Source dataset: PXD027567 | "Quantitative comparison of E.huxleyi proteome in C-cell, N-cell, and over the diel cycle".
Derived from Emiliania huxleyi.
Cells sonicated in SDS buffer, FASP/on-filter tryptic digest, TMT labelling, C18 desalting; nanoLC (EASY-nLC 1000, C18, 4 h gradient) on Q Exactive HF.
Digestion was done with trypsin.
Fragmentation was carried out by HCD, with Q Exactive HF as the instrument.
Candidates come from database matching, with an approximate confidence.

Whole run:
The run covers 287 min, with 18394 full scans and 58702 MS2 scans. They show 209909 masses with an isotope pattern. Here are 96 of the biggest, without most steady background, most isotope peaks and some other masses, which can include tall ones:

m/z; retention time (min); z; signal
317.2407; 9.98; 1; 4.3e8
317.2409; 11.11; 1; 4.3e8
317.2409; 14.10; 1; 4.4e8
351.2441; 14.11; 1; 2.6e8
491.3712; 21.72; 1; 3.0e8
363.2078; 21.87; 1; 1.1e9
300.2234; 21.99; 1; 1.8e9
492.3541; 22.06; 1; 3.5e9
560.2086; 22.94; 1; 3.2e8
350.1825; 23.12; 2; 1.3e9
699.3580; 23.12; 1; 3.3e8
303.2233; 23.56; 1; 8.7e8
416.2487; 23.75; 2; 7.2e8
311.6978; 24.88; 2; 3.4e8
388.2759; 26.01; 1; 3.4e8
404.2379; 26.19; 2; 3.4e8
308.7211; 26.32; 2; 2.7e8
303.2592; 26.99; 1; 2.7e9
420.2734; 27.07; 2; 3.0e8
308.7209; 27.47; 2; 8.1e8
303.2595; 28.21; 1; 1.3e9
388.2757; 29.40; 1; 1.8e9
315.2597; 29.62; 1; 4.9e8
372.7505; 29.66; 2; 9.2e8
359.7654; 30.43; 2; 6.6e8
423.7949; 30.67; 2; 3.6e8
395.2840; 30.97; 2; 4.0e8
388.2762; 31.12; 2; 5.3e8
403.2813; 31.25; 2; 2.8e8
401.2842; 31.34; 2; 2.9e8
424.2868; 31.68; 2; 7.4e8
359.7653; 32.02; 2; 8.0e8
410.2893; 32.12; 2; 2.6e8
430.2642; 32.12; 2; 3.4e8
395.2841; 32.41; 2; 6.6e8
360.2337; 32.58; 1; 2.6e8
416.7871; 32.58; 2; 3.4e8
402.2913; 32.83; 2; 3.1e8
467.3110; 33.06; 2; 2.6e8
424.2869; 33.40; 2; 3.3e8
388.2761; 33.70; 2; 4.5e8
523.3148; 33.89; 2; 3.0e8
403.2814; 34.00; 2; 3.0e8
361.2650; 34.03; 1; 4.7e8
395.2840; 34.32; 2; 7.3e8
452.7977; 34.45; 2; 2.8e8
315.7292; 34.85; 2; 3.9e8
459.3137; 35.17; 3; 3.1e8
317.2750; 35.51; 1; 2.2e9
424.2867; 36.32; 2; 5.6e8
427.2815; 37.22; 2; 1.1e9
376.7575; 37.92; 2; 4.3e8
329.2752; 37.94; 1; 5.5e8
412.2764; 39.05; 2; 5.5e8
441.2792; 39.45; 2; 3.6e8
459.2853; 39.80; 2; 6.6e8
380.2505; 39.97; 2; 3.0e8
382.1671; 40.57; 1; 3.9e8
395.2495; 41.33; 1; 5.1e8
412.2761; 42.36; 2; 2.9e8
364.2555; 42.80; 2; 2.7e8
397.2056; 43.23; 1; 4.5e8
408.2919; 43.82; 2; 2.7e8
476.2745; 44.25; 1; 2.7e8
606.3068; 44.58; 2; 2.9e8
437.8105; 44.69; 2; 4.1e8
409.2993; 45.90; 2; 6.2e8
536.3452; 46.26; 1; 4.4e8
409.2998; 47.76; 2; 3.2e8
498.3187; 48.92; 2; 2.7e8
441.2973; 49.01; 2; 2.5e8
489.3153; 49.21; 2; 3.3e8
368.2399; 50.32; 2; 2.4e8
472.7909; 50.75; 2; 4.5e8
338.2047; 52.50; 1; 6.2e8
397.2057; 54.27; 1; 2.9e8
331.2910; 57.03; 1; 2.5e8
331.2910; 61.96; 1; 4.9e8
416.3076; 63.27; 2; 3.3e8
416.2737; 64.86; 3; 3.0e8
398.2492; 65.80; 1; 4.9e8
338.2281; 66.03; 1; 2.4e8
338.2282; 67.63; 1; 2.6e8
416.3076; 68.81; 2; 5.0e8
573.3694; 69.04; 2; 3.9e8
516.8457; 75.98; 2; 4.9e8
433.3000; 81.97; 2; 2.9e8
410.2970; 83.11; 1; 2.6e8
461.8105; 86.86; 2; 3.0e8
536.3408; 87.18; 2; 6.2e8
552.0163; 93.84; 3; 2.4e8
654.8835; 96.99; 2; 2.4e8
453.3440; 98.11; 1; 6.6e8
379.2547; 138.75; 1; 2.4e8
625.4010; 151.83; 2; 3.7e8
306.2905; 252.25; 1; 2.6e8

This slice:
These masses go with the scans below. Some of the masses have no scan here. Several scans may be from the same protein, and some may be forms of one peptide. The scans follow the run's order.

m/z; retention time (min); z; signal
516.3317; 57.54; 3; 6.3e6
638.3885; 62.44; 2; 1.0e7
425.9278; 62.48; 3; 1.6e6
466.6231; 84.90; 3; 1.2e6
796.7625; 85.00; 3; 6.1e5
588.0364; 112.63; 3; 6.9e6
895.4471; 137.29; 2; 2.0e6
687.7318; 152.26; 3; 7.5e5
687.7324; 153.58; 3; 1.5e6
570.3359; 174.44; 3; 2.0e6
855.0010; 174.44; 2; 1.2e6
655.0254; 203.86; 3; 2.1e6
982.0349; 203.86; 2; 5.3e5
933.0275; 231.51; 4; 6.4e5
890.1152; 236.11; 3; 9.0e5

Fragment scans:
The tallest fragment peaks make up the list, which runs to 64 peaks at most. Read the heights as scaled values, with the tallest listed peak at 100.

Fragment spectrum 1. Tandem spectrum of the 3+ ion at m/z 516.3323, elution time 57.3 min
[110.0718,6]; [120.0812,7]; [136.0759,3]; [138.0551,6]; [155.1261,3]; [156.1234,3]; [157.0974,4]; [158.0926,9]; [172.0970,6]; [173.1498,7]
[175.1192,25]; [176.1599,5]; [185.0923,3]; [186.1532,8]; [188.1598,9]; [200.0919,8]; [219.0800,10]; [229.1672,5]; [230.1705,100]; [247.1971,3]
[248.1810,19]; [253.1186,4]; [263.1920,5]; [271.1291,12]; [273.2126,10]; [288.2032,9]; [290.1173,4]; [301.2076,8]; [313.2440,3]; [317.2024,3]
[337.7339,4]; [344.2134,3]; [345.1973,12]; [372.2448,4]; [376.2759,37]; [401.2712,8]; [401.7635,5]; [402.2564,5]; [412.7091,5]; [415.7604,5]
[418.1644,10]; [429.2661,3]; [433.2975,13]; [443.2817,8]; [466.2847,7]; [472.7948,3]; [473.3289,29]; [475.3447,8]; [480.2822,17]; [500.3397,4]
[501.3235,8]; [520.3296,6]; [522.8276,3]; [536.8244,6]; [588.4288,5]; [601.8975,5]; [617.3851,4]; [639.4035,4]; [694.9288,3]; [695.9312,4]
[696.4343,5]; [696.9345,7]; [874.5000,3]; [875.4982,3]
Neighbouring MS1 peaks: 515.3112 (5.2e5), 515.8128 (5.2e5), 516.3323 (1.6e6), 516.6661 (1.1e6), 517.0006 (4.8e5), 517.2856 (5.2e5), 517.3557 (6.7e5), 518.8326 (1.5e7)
Assignment: [TMT6plex]-DK[TMT6plex]QELVK[TMT6plex] (98%)
From: P-type Ca(2+) transporter (EHUX00137_LOCUS10170, A0A7S3RYH1)
Explained peaks:
whole tag: 230.17
a1: 317.20
b1: 345.20
y1: 376.28
b3 2+: 415.76
y2: 475.34
b4 2+: 480.28
b5 2+: 536.82
y3: 588.43
y6 2+: 601.90

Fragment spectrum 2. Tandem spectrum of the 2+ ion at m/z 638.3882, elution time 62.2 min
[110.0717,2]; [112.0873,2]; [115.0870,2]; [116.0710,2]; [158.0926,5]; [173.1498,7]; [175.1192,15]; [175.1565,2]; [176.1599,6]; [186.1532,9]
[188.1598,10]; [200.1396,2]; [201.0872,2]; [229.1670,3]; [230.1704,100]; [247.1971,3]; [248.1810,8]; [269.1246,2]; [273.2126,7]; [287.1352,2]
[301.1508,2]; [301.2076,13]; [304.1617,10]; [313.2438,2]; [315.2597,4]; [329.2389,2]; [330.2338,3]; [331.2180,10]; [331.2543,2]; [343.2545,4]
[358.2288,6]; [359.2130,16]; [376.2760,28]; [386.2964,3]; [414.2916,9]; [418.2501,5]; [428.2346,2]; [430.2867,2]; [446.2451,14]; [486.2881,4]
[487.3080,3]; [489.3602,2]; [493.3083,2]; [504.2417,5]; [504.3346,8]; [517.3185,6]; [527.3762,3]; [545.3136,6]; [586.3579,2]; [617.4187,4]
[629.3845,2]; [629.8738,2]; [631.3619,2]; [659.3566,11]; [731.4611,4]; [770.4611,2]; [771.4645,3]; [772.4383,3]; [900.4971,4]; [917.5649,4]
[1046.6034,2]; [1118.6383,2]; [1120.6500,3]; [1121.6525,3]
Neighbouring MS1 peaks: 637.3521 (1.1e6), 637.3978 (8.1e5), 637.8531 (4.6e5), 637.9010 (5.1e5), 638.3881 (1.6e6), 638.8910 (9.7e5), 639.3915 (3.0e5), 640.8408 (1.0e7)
Assignment: [TMT6plex]-ESVNLQK[TMT6plex] (99%)
From: Uncharacterized protein (EMIHUDRAFT_210242, R1CAM1)
Explained peaks:
whole tag: 230.17
SVN internal: 301.15
a1: 331.22
b1: 359.21
y1: 376.28
a2: 418.25
b2-H2O: 428.23
b2: 446.25
y2-NH3: 487.31
y2: 504.33
a3: 517.32
b3: 545.31
y3: 617.42
parent-H2O 2+: 629.38
parent-NH3 2+: 629.87
a4: 631.36
b4: 659.36
y4: 731.46
b5: 772.44
b6: 900.50
y6: 917.56

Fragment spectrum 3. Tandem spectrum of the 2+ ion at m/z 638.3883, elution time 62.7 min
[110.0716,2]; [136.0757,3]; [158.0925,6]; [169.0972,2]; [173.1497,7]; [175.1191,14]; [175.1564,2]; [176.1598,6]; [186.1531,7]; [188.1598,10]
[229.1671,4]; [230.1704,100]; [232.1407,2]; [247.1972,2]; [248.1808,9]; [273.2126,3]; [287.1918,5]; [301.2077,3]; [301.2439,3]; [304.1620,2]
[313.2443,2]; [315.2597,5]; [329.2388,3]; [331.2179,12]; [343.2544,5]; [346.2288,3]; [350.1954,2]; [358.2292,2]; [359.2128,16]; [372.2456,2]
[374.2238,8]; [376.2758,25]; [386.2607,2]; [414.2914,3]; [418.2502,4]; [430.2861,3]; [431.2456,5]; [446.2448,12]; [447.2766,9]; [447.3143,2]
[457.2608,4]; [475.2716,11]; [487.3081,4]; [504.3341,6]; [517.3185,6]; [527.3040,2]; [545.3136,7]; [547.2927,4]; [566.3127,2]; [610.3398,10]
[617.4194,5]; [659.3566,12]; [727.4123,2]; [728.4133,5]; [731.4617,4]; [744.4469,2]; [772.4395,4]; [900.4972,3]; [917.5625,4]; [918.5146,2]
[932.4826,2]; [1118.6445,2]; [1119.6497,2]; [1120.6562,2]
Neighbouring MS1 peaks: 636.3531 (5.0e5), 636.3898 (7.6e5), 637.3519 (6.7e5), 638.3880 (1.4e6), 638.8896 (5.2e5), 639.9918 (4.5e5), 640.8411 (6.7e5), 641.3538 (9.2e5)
The same precursor as scan 2. Recurring here: that scan's b4, b5, b6, y1, y2, y3, y4 and y6.
Assignment: [TMT6plex]-ESVNLQK[TMT6plex] (99%)
From: Uncharacterized protein (EMIHUDRAFT_210242, R1CAM1)
Explained peaks:
whole tag: 230.17
a1: 331.22
b1: 359.21
y1: 376.28
a2: 418.25
b2: 446.24
y2-NH3: 487.31
y2: 504.33
a3: 517.32
b3-H2O: 527.30
b3: 545.31
y3: 617.42
b4: 659.36
y4: 731.46
a5: 744.45
b5: 772.44
b6: 900.50
y6: 917.56

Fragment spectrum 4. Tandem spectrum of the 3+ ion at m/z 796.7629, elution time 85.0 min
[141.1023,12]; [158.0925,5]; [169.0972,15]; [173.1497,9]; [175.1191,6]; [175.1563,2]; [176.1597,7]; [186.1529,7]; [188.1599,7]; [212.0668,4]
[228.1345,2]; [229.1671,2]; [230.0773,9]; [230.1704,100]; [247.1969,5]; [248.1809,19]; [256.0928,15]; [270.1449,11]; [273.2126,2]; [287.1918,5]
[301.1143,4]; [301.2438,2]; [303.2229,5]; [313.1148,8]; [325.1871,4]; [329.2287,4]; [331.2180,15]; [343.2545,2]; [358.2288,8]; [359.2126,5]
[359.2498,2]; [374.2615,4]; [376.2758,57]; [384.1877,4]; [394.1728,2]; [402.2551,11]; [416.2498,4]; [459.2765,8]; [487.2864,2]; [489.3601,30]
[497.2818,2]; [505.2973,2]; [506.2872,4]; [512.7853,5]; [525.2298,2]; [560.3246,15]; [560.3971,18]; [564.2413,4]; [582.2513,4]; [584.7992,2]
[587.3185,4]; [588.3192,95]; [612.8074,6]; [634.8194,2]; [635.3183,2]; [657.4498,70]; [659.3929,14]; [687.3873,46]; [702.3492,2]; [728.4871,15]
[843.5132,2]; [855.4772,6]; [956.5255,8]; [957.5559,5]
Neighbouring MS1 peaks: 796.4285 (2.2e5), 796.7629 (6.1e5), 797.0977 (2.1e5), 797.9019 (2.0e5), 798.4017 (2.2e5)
Assignment: [TMT6plex]-TAGEVPAM[Oxidation]TGDGVNDAPALK[TMT6plex] (90%)
From: P-type Ca(2+) transporter (EHUX00137_LOCUS10170, A0A7S3RYH1)
Explained peaks:
PA-CO internal: 141.10
PA internal: 169.10
ND internal: 230.08
whole tag: 230.17
NDA internal: 301.11
a1: 303.22
y4 2+: 329.23
b1: 331.22
y1-NH3: 359.25
a2: 374.26
y1: 376.28
b2: 402.26
b3: 459.28
y2: 489.36
a4: 560.32
y3: 560.40
b4: 588.32
y4: 657.45
a5: 659.39
b5: 687.39
y5: 728.49
y6: 843.51
b7: 855.48
y7: 957.56

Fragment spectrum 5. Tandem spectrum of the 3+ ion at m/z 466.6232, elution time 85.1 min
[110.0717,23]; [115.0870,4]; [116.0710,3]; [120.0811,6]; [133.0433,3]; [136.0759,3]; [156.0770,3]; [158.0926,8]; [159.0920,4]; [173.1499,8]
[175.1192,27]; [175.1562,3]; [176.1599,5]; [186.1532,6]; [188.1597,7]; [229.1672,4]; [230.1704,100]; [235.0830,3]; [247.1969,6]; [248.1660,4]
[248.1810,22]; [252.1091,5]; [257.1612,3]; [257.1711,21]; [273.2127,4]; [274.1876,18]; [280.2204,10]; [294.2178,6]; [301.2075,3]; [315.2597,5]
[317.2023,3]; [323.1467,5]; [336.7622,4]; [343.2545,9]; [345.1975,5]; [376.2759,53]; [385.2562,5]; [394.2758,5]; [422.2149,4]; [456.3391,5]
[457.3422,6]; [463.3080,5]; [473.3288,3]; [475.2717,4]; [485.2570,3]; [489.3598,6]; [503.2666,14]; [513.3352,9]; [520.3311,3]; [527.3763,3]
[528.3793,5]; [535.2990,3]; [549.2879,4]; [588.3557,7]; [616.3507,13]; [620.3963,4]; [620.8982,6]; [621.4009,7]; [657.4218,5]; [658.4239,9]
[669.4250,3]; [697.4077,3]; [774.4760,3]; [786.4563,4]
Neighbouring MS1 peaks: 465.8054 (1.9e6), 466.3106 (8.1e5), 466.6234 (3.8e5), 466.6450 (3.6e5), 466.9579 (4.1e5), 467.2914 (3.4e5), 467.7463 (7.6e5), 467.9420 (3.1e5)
Assignment: [TMT6plex]-DGTLLGVHK[TMT6plex] (99%)
From: FGGY carbohydrate kinase domain-containing protein (EMIHUDRAFT_60950, R1E3G6)
Explained peaks:
immonium H: 110.07
whole tag: 230.17
y2 2+: 257.17
a1: 317.20
b1: 345.20
y1: 376.28
a3: 475.27
b3-H2O: 485.26
b3: 503.27
y2: 513.34
a4: 588.36
b4: 616.35
y4: 669.43
b6: 786.46

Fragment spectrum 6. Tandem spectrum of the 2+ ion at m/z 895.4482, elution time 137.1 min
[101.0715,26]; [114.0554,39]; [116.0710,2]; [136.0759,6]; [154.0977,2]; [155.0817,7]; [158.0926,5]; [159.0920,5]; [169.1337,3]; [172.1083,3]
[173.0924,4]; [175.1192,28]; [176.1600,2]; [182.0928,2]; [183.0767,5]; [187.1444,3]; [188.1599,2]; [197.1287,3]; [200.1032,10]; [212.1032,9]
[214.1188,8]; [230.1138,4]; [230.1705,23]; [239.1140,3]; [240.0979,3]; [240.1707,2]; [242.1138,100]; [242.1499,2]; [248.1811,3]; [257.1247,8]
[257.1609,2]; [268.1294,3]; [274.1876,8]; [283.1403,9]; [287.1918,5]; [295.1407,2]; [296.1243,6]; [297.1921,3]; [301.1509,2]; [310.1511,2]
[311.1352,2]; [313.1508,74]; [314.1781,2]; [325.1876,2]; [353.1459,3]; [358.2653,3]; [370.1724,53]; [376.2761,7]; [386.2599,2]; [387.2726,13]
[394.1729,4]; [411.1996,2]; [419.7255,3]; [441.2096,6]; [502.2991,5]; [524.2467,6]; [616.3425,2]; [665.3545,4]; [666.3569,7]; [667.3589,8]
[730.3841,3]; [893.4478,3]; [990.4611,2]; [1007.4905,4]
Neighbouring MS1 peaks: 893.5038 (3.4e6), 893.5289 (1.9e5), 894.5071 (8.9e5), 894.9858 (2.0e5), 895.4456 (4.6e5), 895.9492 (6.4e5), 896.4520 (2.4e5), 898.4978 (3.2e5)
Assignment: [Acetyl]-AQAGATLQNYNNDLVR (99%)
From: Uncharacterized protein (EMIHUDRAFT_210242, R1CAM1)
Explained peaks:
immonium Q: 101.07
b1: 114.06
immonium Y: 136.08
AT-H2O internal: 155.08
y1-NH3: 158.09
QA-CO internal: 172.11
AT internal: 173.09
y1: 175.12
QA internal: 200.10
GAT-H2O internal: 212.10
a2: 214.12
GAT internal: 230.11
b2: 242.11
LQ internal: 242.15
QAG internal: 257.12
y2-NH3: 257.16
y2: 274.19
b3-H2O: 295.14
b3-NH3: 296.12
AGAT internal: 301.15
b3: 313.15
b4-NH3: 353.15
b4: 370.17
y3: 387.27
b5: 441.21
y4: 502.30
b6-H2O: 524.25
y5: 616.34
y6: 730.38
y7: 893.45
y8-NH3: 990.46
y8: 1007.49

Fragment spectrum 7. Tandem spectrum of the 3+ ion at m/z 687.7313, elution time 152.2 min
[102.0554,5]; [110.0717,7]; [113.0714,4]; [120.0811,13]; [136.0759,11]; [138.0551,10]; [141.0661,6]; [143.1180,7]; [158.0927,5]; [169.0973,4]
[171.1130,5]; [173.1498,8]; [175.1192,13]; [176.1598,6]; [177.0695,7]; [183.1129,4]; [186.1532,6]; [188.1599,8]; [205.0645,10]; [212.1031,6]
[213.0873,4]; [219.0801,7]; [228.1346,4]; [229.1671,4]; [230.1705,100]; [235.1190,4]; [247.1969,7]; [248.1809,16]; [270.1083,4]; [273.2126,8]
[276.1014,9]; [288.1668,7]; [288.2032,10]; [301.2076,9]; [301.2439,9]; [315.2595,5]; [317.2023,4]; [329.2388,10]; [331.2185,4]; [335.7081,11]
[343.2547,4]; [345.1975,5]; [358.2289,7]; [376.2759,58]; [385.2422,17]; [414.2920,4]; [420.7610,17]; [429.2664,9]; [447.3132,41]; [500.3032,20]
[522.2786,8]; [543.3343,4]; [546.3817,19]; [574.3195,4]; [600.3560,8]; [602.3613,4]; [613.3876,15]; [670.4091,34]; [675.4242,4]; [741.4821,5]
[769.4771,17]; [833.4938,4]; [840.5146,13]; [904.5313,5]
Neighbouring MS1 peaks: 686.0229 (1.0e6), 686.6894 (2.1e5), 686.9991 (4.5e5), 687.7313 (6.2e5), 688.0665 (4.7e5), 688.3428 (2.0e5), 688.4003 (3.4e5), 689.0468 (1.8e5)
Assignment: [TMT6plex]-QAAIGVAM[Oxidation]GIAGTEVAK[TMT6plex] (99%)
From: P-type Ca(2+) transporter (EHUX00137_LOCUS10170, A0A7S3RYH1)
Explained peaks:
immonium E: 102.06
GVA internal: 228.13
whole tag: 230.17
AM[Oxidation]G internal: 276.10
b1: 358.23
y1: 376.28
b2: 429.27
y2: 447.31
b3: 500.30
y3: 546.38
b4: 613.39
b5: 670.41
y4: 675.42
a6: 741.48
b6: 769.48
y6: 833.49
b7: 840.51
y7: 904.53

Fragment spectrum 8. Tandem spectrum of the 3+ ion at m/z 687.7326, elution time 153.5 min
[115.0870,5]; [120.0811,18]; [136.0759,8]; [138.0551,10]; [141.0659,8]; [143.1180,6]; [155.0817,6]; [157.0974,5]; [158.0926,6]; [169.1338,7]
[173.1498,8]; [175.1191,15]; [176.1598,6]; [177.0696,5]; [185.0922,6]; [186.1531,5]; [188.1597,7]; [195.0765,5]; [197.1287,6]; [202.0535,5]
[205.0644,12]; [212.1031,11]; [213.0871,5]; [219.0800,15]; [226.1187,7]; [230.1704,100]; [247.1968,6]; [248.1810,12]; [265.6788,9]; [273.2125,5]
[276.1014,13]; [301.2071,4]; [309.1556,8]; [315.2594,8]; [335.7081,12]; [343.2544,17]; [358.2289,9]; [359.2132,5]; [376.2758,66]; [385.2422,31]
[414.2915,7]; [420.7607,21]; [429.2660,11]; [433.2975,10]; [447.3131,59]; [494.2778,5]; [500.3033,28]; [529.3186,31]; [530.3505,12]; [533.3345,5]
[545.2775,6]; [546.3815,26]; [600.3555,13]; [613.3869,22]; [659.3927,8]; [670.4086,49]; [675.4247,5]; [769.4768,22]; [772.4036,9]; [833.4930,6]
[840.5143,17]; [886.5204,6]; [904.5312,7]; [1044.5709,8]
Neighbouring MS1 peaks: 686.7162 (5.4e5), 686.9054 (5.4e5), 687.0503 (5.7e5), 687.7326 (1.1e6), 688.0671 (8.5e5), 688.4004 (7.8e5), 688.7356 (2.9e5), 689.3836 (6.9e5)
Same precursor as scan 7. The peaks in common include scan 7's b6, b7, y1, y2, y3, y4, y6 and y7.
Assignment: [TMT6plex]-QAAIGVAM[Oxidation]GIAGTEVAK[TMT6plex] (99%)
From: P-type Ca(2+) transporter (EHUX00137_LOCUS10170, A0A7S3RYH1)
Explained peaks:
GV internal: 157.10
M[Oxidation]G-CO internal: 177.07
M[Oxidation]G internal: 205.06
AM[Oxidation] internal: 219.08
whole tag: 230.17
AM[Oxidation]G internal: 276.10
b1: 358.23
y1: 376.28
b2: 429.27
y2: 447.31
b3: 500.30
y3: 546.38
b4: 613.39
b5: 670.41
y4: 675.42
b6: 769.48
y6: 833.49
b7: 840.51
y7-H2O: 886.52
y7: 904.53
b9: 1044.57

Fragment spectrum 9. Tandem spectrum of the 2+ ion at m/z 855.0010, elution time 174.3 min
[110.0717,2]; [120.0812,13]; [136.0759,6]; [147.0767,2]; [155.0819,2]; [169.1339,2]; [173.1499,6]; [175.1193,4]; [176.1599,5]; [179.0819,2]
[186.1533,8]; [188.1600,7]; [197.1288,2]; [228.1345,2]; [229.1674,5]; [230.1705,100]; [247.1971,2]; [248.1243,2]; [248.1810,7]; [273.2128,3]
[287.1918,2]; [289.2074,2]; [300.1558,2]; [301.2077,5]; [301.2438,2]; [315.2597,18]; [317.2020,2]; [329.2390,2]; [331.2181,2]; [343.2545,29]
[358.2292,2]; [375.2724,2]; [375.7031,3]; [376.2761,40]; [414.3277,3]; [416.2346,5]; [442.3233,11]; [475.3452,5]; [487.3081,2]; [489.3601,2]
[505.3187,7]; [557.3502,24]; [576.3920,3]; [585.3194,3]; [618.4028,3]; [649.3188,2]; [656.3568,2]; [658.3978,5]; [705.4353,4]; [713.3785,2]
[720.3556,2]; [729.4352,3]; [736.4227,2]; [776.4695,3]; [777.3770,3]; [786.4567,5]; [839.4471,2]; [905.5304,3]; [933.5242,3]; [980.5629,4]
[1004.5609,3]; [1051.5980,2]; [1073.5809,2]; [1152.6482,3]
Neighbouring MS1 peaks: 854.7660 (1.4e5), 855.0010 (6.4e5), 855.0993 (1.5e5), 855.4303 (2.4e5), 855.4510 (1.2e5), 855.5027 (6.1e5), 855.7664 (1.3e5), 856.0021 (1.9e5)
Assignment: [TMT6plex]-LVDTAGFASIEK[TMT6plex] (99%)
From: P-type Ca(2+) transporter (EHUX00137_LOCUS10170, A0A7S3RYH1)
Explained peaks:
immonium F: 120.08
whole tag: 230.17
a1: 315.26
b1: 343.25
y1: 376.28
a2: 414.33
b2: 442.32
y2-H2O: 487.31
y2: 505.32
b3: 557.35
y3: 618.40
b4: 658.40
y4: 705.44
b5: 729.44
y5: 776.47
b6: 786.46
y6-H2O: 905.53
b7: 933.52
y7: 980.56
b8: 1004.56
y8: 1051.60
b9-H2O: 1073.58
y9: 1152.65

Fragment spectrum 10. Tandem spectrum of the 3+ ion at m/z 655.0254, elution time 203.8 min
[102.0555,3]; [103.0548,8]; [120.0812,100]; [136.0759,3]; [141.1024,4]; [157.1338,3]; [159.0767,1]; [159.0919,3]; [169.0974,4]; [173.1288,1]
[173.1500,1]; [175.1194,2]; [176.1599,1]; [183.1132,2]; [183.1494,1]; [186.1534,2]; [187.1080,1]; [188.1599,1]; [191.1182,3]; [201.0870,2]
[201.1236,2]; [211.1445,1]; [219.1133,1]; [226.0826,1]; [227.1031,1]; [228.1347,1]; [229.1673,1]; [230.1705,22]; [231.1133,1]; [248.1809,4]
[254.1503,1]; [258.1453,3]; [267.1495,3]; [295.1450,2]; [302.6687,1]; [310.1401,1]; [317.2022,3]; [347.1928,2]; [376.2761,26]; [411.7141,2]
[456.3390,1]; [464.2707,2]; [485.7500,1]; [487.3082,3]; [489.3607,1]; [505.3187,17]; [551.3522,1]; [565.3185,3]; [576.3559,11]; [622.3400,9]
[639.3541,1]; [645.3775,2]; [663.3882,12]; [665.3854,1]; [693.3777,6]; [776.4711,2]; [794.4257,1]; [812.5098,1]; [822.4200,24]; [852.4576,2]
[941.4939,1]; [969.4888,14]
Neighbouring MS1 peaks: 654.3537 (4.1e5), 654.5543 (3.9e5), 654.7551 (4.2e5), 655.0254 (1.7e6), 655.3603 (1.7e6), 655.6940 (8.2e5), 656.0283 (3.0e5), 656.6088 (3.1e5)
Assignment: [TMT6plex]-SFTGAEFFALSAEK[TMT6plex] (99%)
From: P-type Ca(2+) transporter (EHUX00137_LOCUS10170, A0A7S3RYH1)
Explained peaks:
immonium E: 102.06
immonium F: 120.08
TG internal: 159.08
LS-CO internal: 173.13
LS-H2O internal: 183.11
FA-CO internal: 191.12
AE internal: 201.09
LS internal: 201.12
FA internal: 219.11
whole tag: 230.17
FF-CO internal: 267.15
FF internal: 295.15
b1: 317.20
y1: 376.28
b2: 464.27
y2-H2O: 487.31
y2: 505.32
b3: 565.32
y3: 576.36
b4: 622.34
y4-H2O: 645.38
y4: 663.39
a5: 665.39
b5: 693.38
y5: 776.47
a6: 794.43
b6: 822.42
a7: 941.49
b7: 969.49

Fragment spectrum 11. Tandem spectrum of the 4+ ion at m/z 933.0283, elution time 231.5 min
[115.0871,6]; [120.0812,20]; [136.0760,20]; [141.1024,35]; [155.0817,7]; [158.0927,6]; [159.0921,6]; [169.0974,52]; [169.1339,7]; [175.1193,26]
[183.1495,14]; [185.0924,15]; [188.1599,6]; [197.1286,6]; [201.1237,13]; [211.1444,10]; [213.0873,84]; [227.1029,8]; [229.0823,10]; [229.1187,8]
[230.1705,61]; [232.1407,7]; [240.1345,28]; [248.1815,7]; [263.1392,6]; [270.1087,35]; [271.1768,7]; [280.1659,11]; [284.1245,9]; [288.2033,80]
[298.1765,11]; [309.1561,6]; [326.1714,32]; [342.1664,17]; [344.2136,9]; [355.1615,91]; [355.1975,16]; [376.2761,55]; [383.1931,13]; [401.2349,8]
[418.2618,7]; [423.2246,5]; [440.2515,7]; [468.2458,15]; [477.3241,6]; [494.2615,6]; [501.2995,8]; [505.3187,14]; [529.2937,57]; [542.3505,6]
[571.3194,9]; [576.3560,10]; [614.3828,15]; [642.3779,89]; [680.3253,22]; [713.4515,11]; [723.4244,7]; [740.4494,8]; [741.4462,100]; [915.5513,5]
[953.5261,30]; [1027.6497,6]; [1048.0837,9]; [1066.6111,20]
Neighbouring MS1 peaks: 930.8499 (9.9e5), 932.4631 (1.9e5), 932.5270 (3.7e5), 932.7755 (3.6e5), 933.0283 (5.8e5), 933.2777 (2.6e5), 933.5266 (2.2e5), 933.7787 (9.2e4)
Assignment: [TMT6plex]-NGQLVPDLPAADLVPGDIVEVSVGDK[TMT6plex]VPADLR as its M+2 isotope (90%)
From: P-type Ca(2+) transporter (EHUX00137_LOCUS10170, A0A7S3RYH1)
Explained peaks:
y1-NH3: 158.09
y1: 175.12
whole tag: 230.17
PAA internal: 240.13
PGD internal: 270.11
y2-NH3: 271.18
PAD internal: 284.12
y2: 288.20
PDL internal: 326.17
b1: 344.21
PAAD internal: 355.16
PGDI internal: 383.19
b2: 401.23
PDLP internal: 423.22
PAADL internal: 468.25
PDLPA internal: 494.26
a3: 501.30
y7-H2O 2+: 505.32
b3: 529.29
y5: 571.32
a4: 614.38
b4: 642.38
a5: 713.45
b5: 741.45
b7: 953.53
y7: 1027.65
y18 2+: 1048.08
b8: 1066.61

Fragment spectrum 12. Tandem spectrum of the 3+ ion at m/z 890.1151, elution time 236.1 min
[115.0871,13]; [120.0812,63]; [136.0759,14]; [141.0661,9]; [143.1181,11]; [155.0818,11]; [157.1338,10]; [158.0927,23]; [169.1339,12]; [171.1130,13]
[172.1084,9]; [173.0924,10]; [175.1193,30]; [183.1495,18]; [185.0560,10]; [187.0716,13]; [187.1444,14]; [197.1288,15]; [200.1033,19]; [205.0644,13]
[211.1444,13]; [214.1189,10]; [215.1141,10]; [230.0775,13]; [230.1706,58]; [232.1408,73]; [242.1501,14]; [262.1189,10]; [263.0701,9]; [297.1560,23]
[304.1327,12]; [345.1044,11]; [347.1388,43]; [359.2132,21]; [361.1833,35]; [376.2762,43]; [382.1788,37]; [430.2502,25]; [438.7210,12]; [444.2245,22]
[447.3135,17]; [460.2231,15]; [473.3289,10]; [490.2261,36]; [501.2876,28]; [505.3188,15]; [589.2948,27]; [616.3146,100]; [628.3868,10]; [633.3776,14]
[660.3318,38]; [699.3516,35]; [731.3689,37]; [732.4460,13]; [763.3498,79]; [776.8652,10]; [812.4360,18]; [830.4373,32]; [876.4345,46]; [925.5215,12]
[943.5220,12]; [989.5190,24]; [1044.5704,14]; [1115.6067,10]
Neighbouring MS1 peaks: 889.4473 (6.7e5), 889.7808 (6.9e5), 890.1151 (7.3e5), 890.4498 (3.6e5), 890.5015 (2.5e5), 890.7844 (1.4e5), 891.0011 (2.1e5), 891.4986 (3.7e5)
Assignment: [TMT6plex]-EAADM[Oxidation]ILADDNFATIVAAVEEGR as its M+2 isotope (99%)
From: P-type Ca(2+) transporter (EHUX00137_LOCUS10170, A0A7S3RYH1)
Explained peaks:
immonium F: 120.08
VA-CO internal: 143.12
AT-H2O internal: 155.08
y1-NH3: 158.09
VA internal: 171.11
AT internal: 173.09
y1: 175.12
AD internal: 187.07
y2-NH3: 215.11
DN internal: 230.08
whole tag: 230.17
y2: 232.14
VAA internal: 242.15
NF internal: 262.12
DM[Oxidation] internal: 263.07
DDN internal: 345.10
b1: 359.21
y3: 361.18
b2: 430.25
y4: 490.23
b3: 501.29
y5: 589.29
b4: 616.31
y6: 660.33
b5-CH4SO: 699.35
y7: 731.37
b5: 763.35
b6-CH4SO: 812.44
y8: 830.44
b6: 876.43
b7-CH4SO: 925.52
y9: 943.52
b7: 989.52
y10: 1044.57
y11: 1115.61

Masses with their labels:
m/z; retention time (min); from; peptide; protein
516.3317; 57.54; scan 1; [TMT6plex]-DK[TMT6plex]QELVK[TMT6plex]; P-type Ca(2+) transporter (A0A7S3RYH1)
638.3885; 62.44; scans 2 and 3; [TMT6plex]-ESVNLQK[TMT6plex]; Uncharacterized protein (R1CAM1)
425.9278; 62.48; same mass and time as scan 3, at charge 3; [TMT6plex]-ESVNLQK[TMT6plex]; Uncharacterized protein (R1CAM1)
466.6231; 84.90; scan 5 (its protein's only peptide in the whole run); [TMT6plex]-DGTLLGVHK[TMT6plex]; FGGY carbohydrate kinase domain-containing protein (R1E3G6) (rests on one peptide)
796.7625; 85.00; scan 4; [TMT6plex]-TAGEVPAM[Oxidation]TGDGVNDAPALK[TMT6plex]; P-type Ca(2+) transporter (A0A7S3RYH1)
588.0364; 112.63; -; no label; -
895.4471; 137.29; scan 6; [Acetyl]-AQAGATLQNYNNDLVR; Uncharacterized protein (R1CAM1)
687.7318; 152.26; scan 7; [TMT6plex]-QAAIGVAM[Oxidation]GIAGTEVAK[TMT6plex]; P-type Ca(2+) transporter (A0A7S3RYH1)
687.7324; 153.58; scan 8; [TMT6plex]-QAAIGVAM[Oxidation]GIAGTEVAK[TMT6plex]; P-type Ca(2+) transporter (A0A7S3RYH1)
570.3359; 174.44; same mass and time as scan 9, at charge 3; [TMT6plex]-LVDTAGFASIEK[TMT6plex]; P-type Ca(2+) transporter (A0A7S3RYH1)
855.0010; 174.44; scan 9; [TMT6plex]-LVDTAGFASIEK[TMT6plex]; P-type Ca(2+) transporter (A0A7S3RYH1)
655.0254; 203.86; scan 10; [TMT6plex]-SFTGAEFFALSAEK[TMT6plex]; P-type Ca(2+) transporter (A0A7S3RYH1)
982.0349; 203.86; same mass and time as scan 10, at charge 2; [TMT6plex]-SFTGAEFFALSAEK[TMT6plex]; P-type Ca(2+) transporter (A0A7S3RYH1)
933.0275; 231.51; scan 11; [TMT6plex]-NGQLVPDLPAADLVPGDIVEVSVGDK[TMT6plex]VPADLR as its M+2 isotope; P-type Ca(2+) transporter (A0A7S3RYH1)
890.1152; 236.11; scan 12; [TMT6plex]-EAADM[Oxidation]ILADDNFATIVAAVEEGR as its M+2 isotope; P-type Ca(2+) transporter (A0A7S3RYH1)

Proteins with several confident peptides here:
- Scans 1, 4, 7, 8, 9, 10, 11 and 12: 7 peptides of P-type Ca(2+) transporter (EHUX00137_LOCUS10170, A0A7S3RYH1). These scans cover residues 145-176, 606-617, 680-693, 714-720 and 724-783 of its 1065 residues.
- Scans 2, 3 and 6: 2 peptides of Uncharacterized protein (EMIHUDRAFT_210242, R1CAM1). These scans cover residues 2-17 and 51-57 of its 63 residues.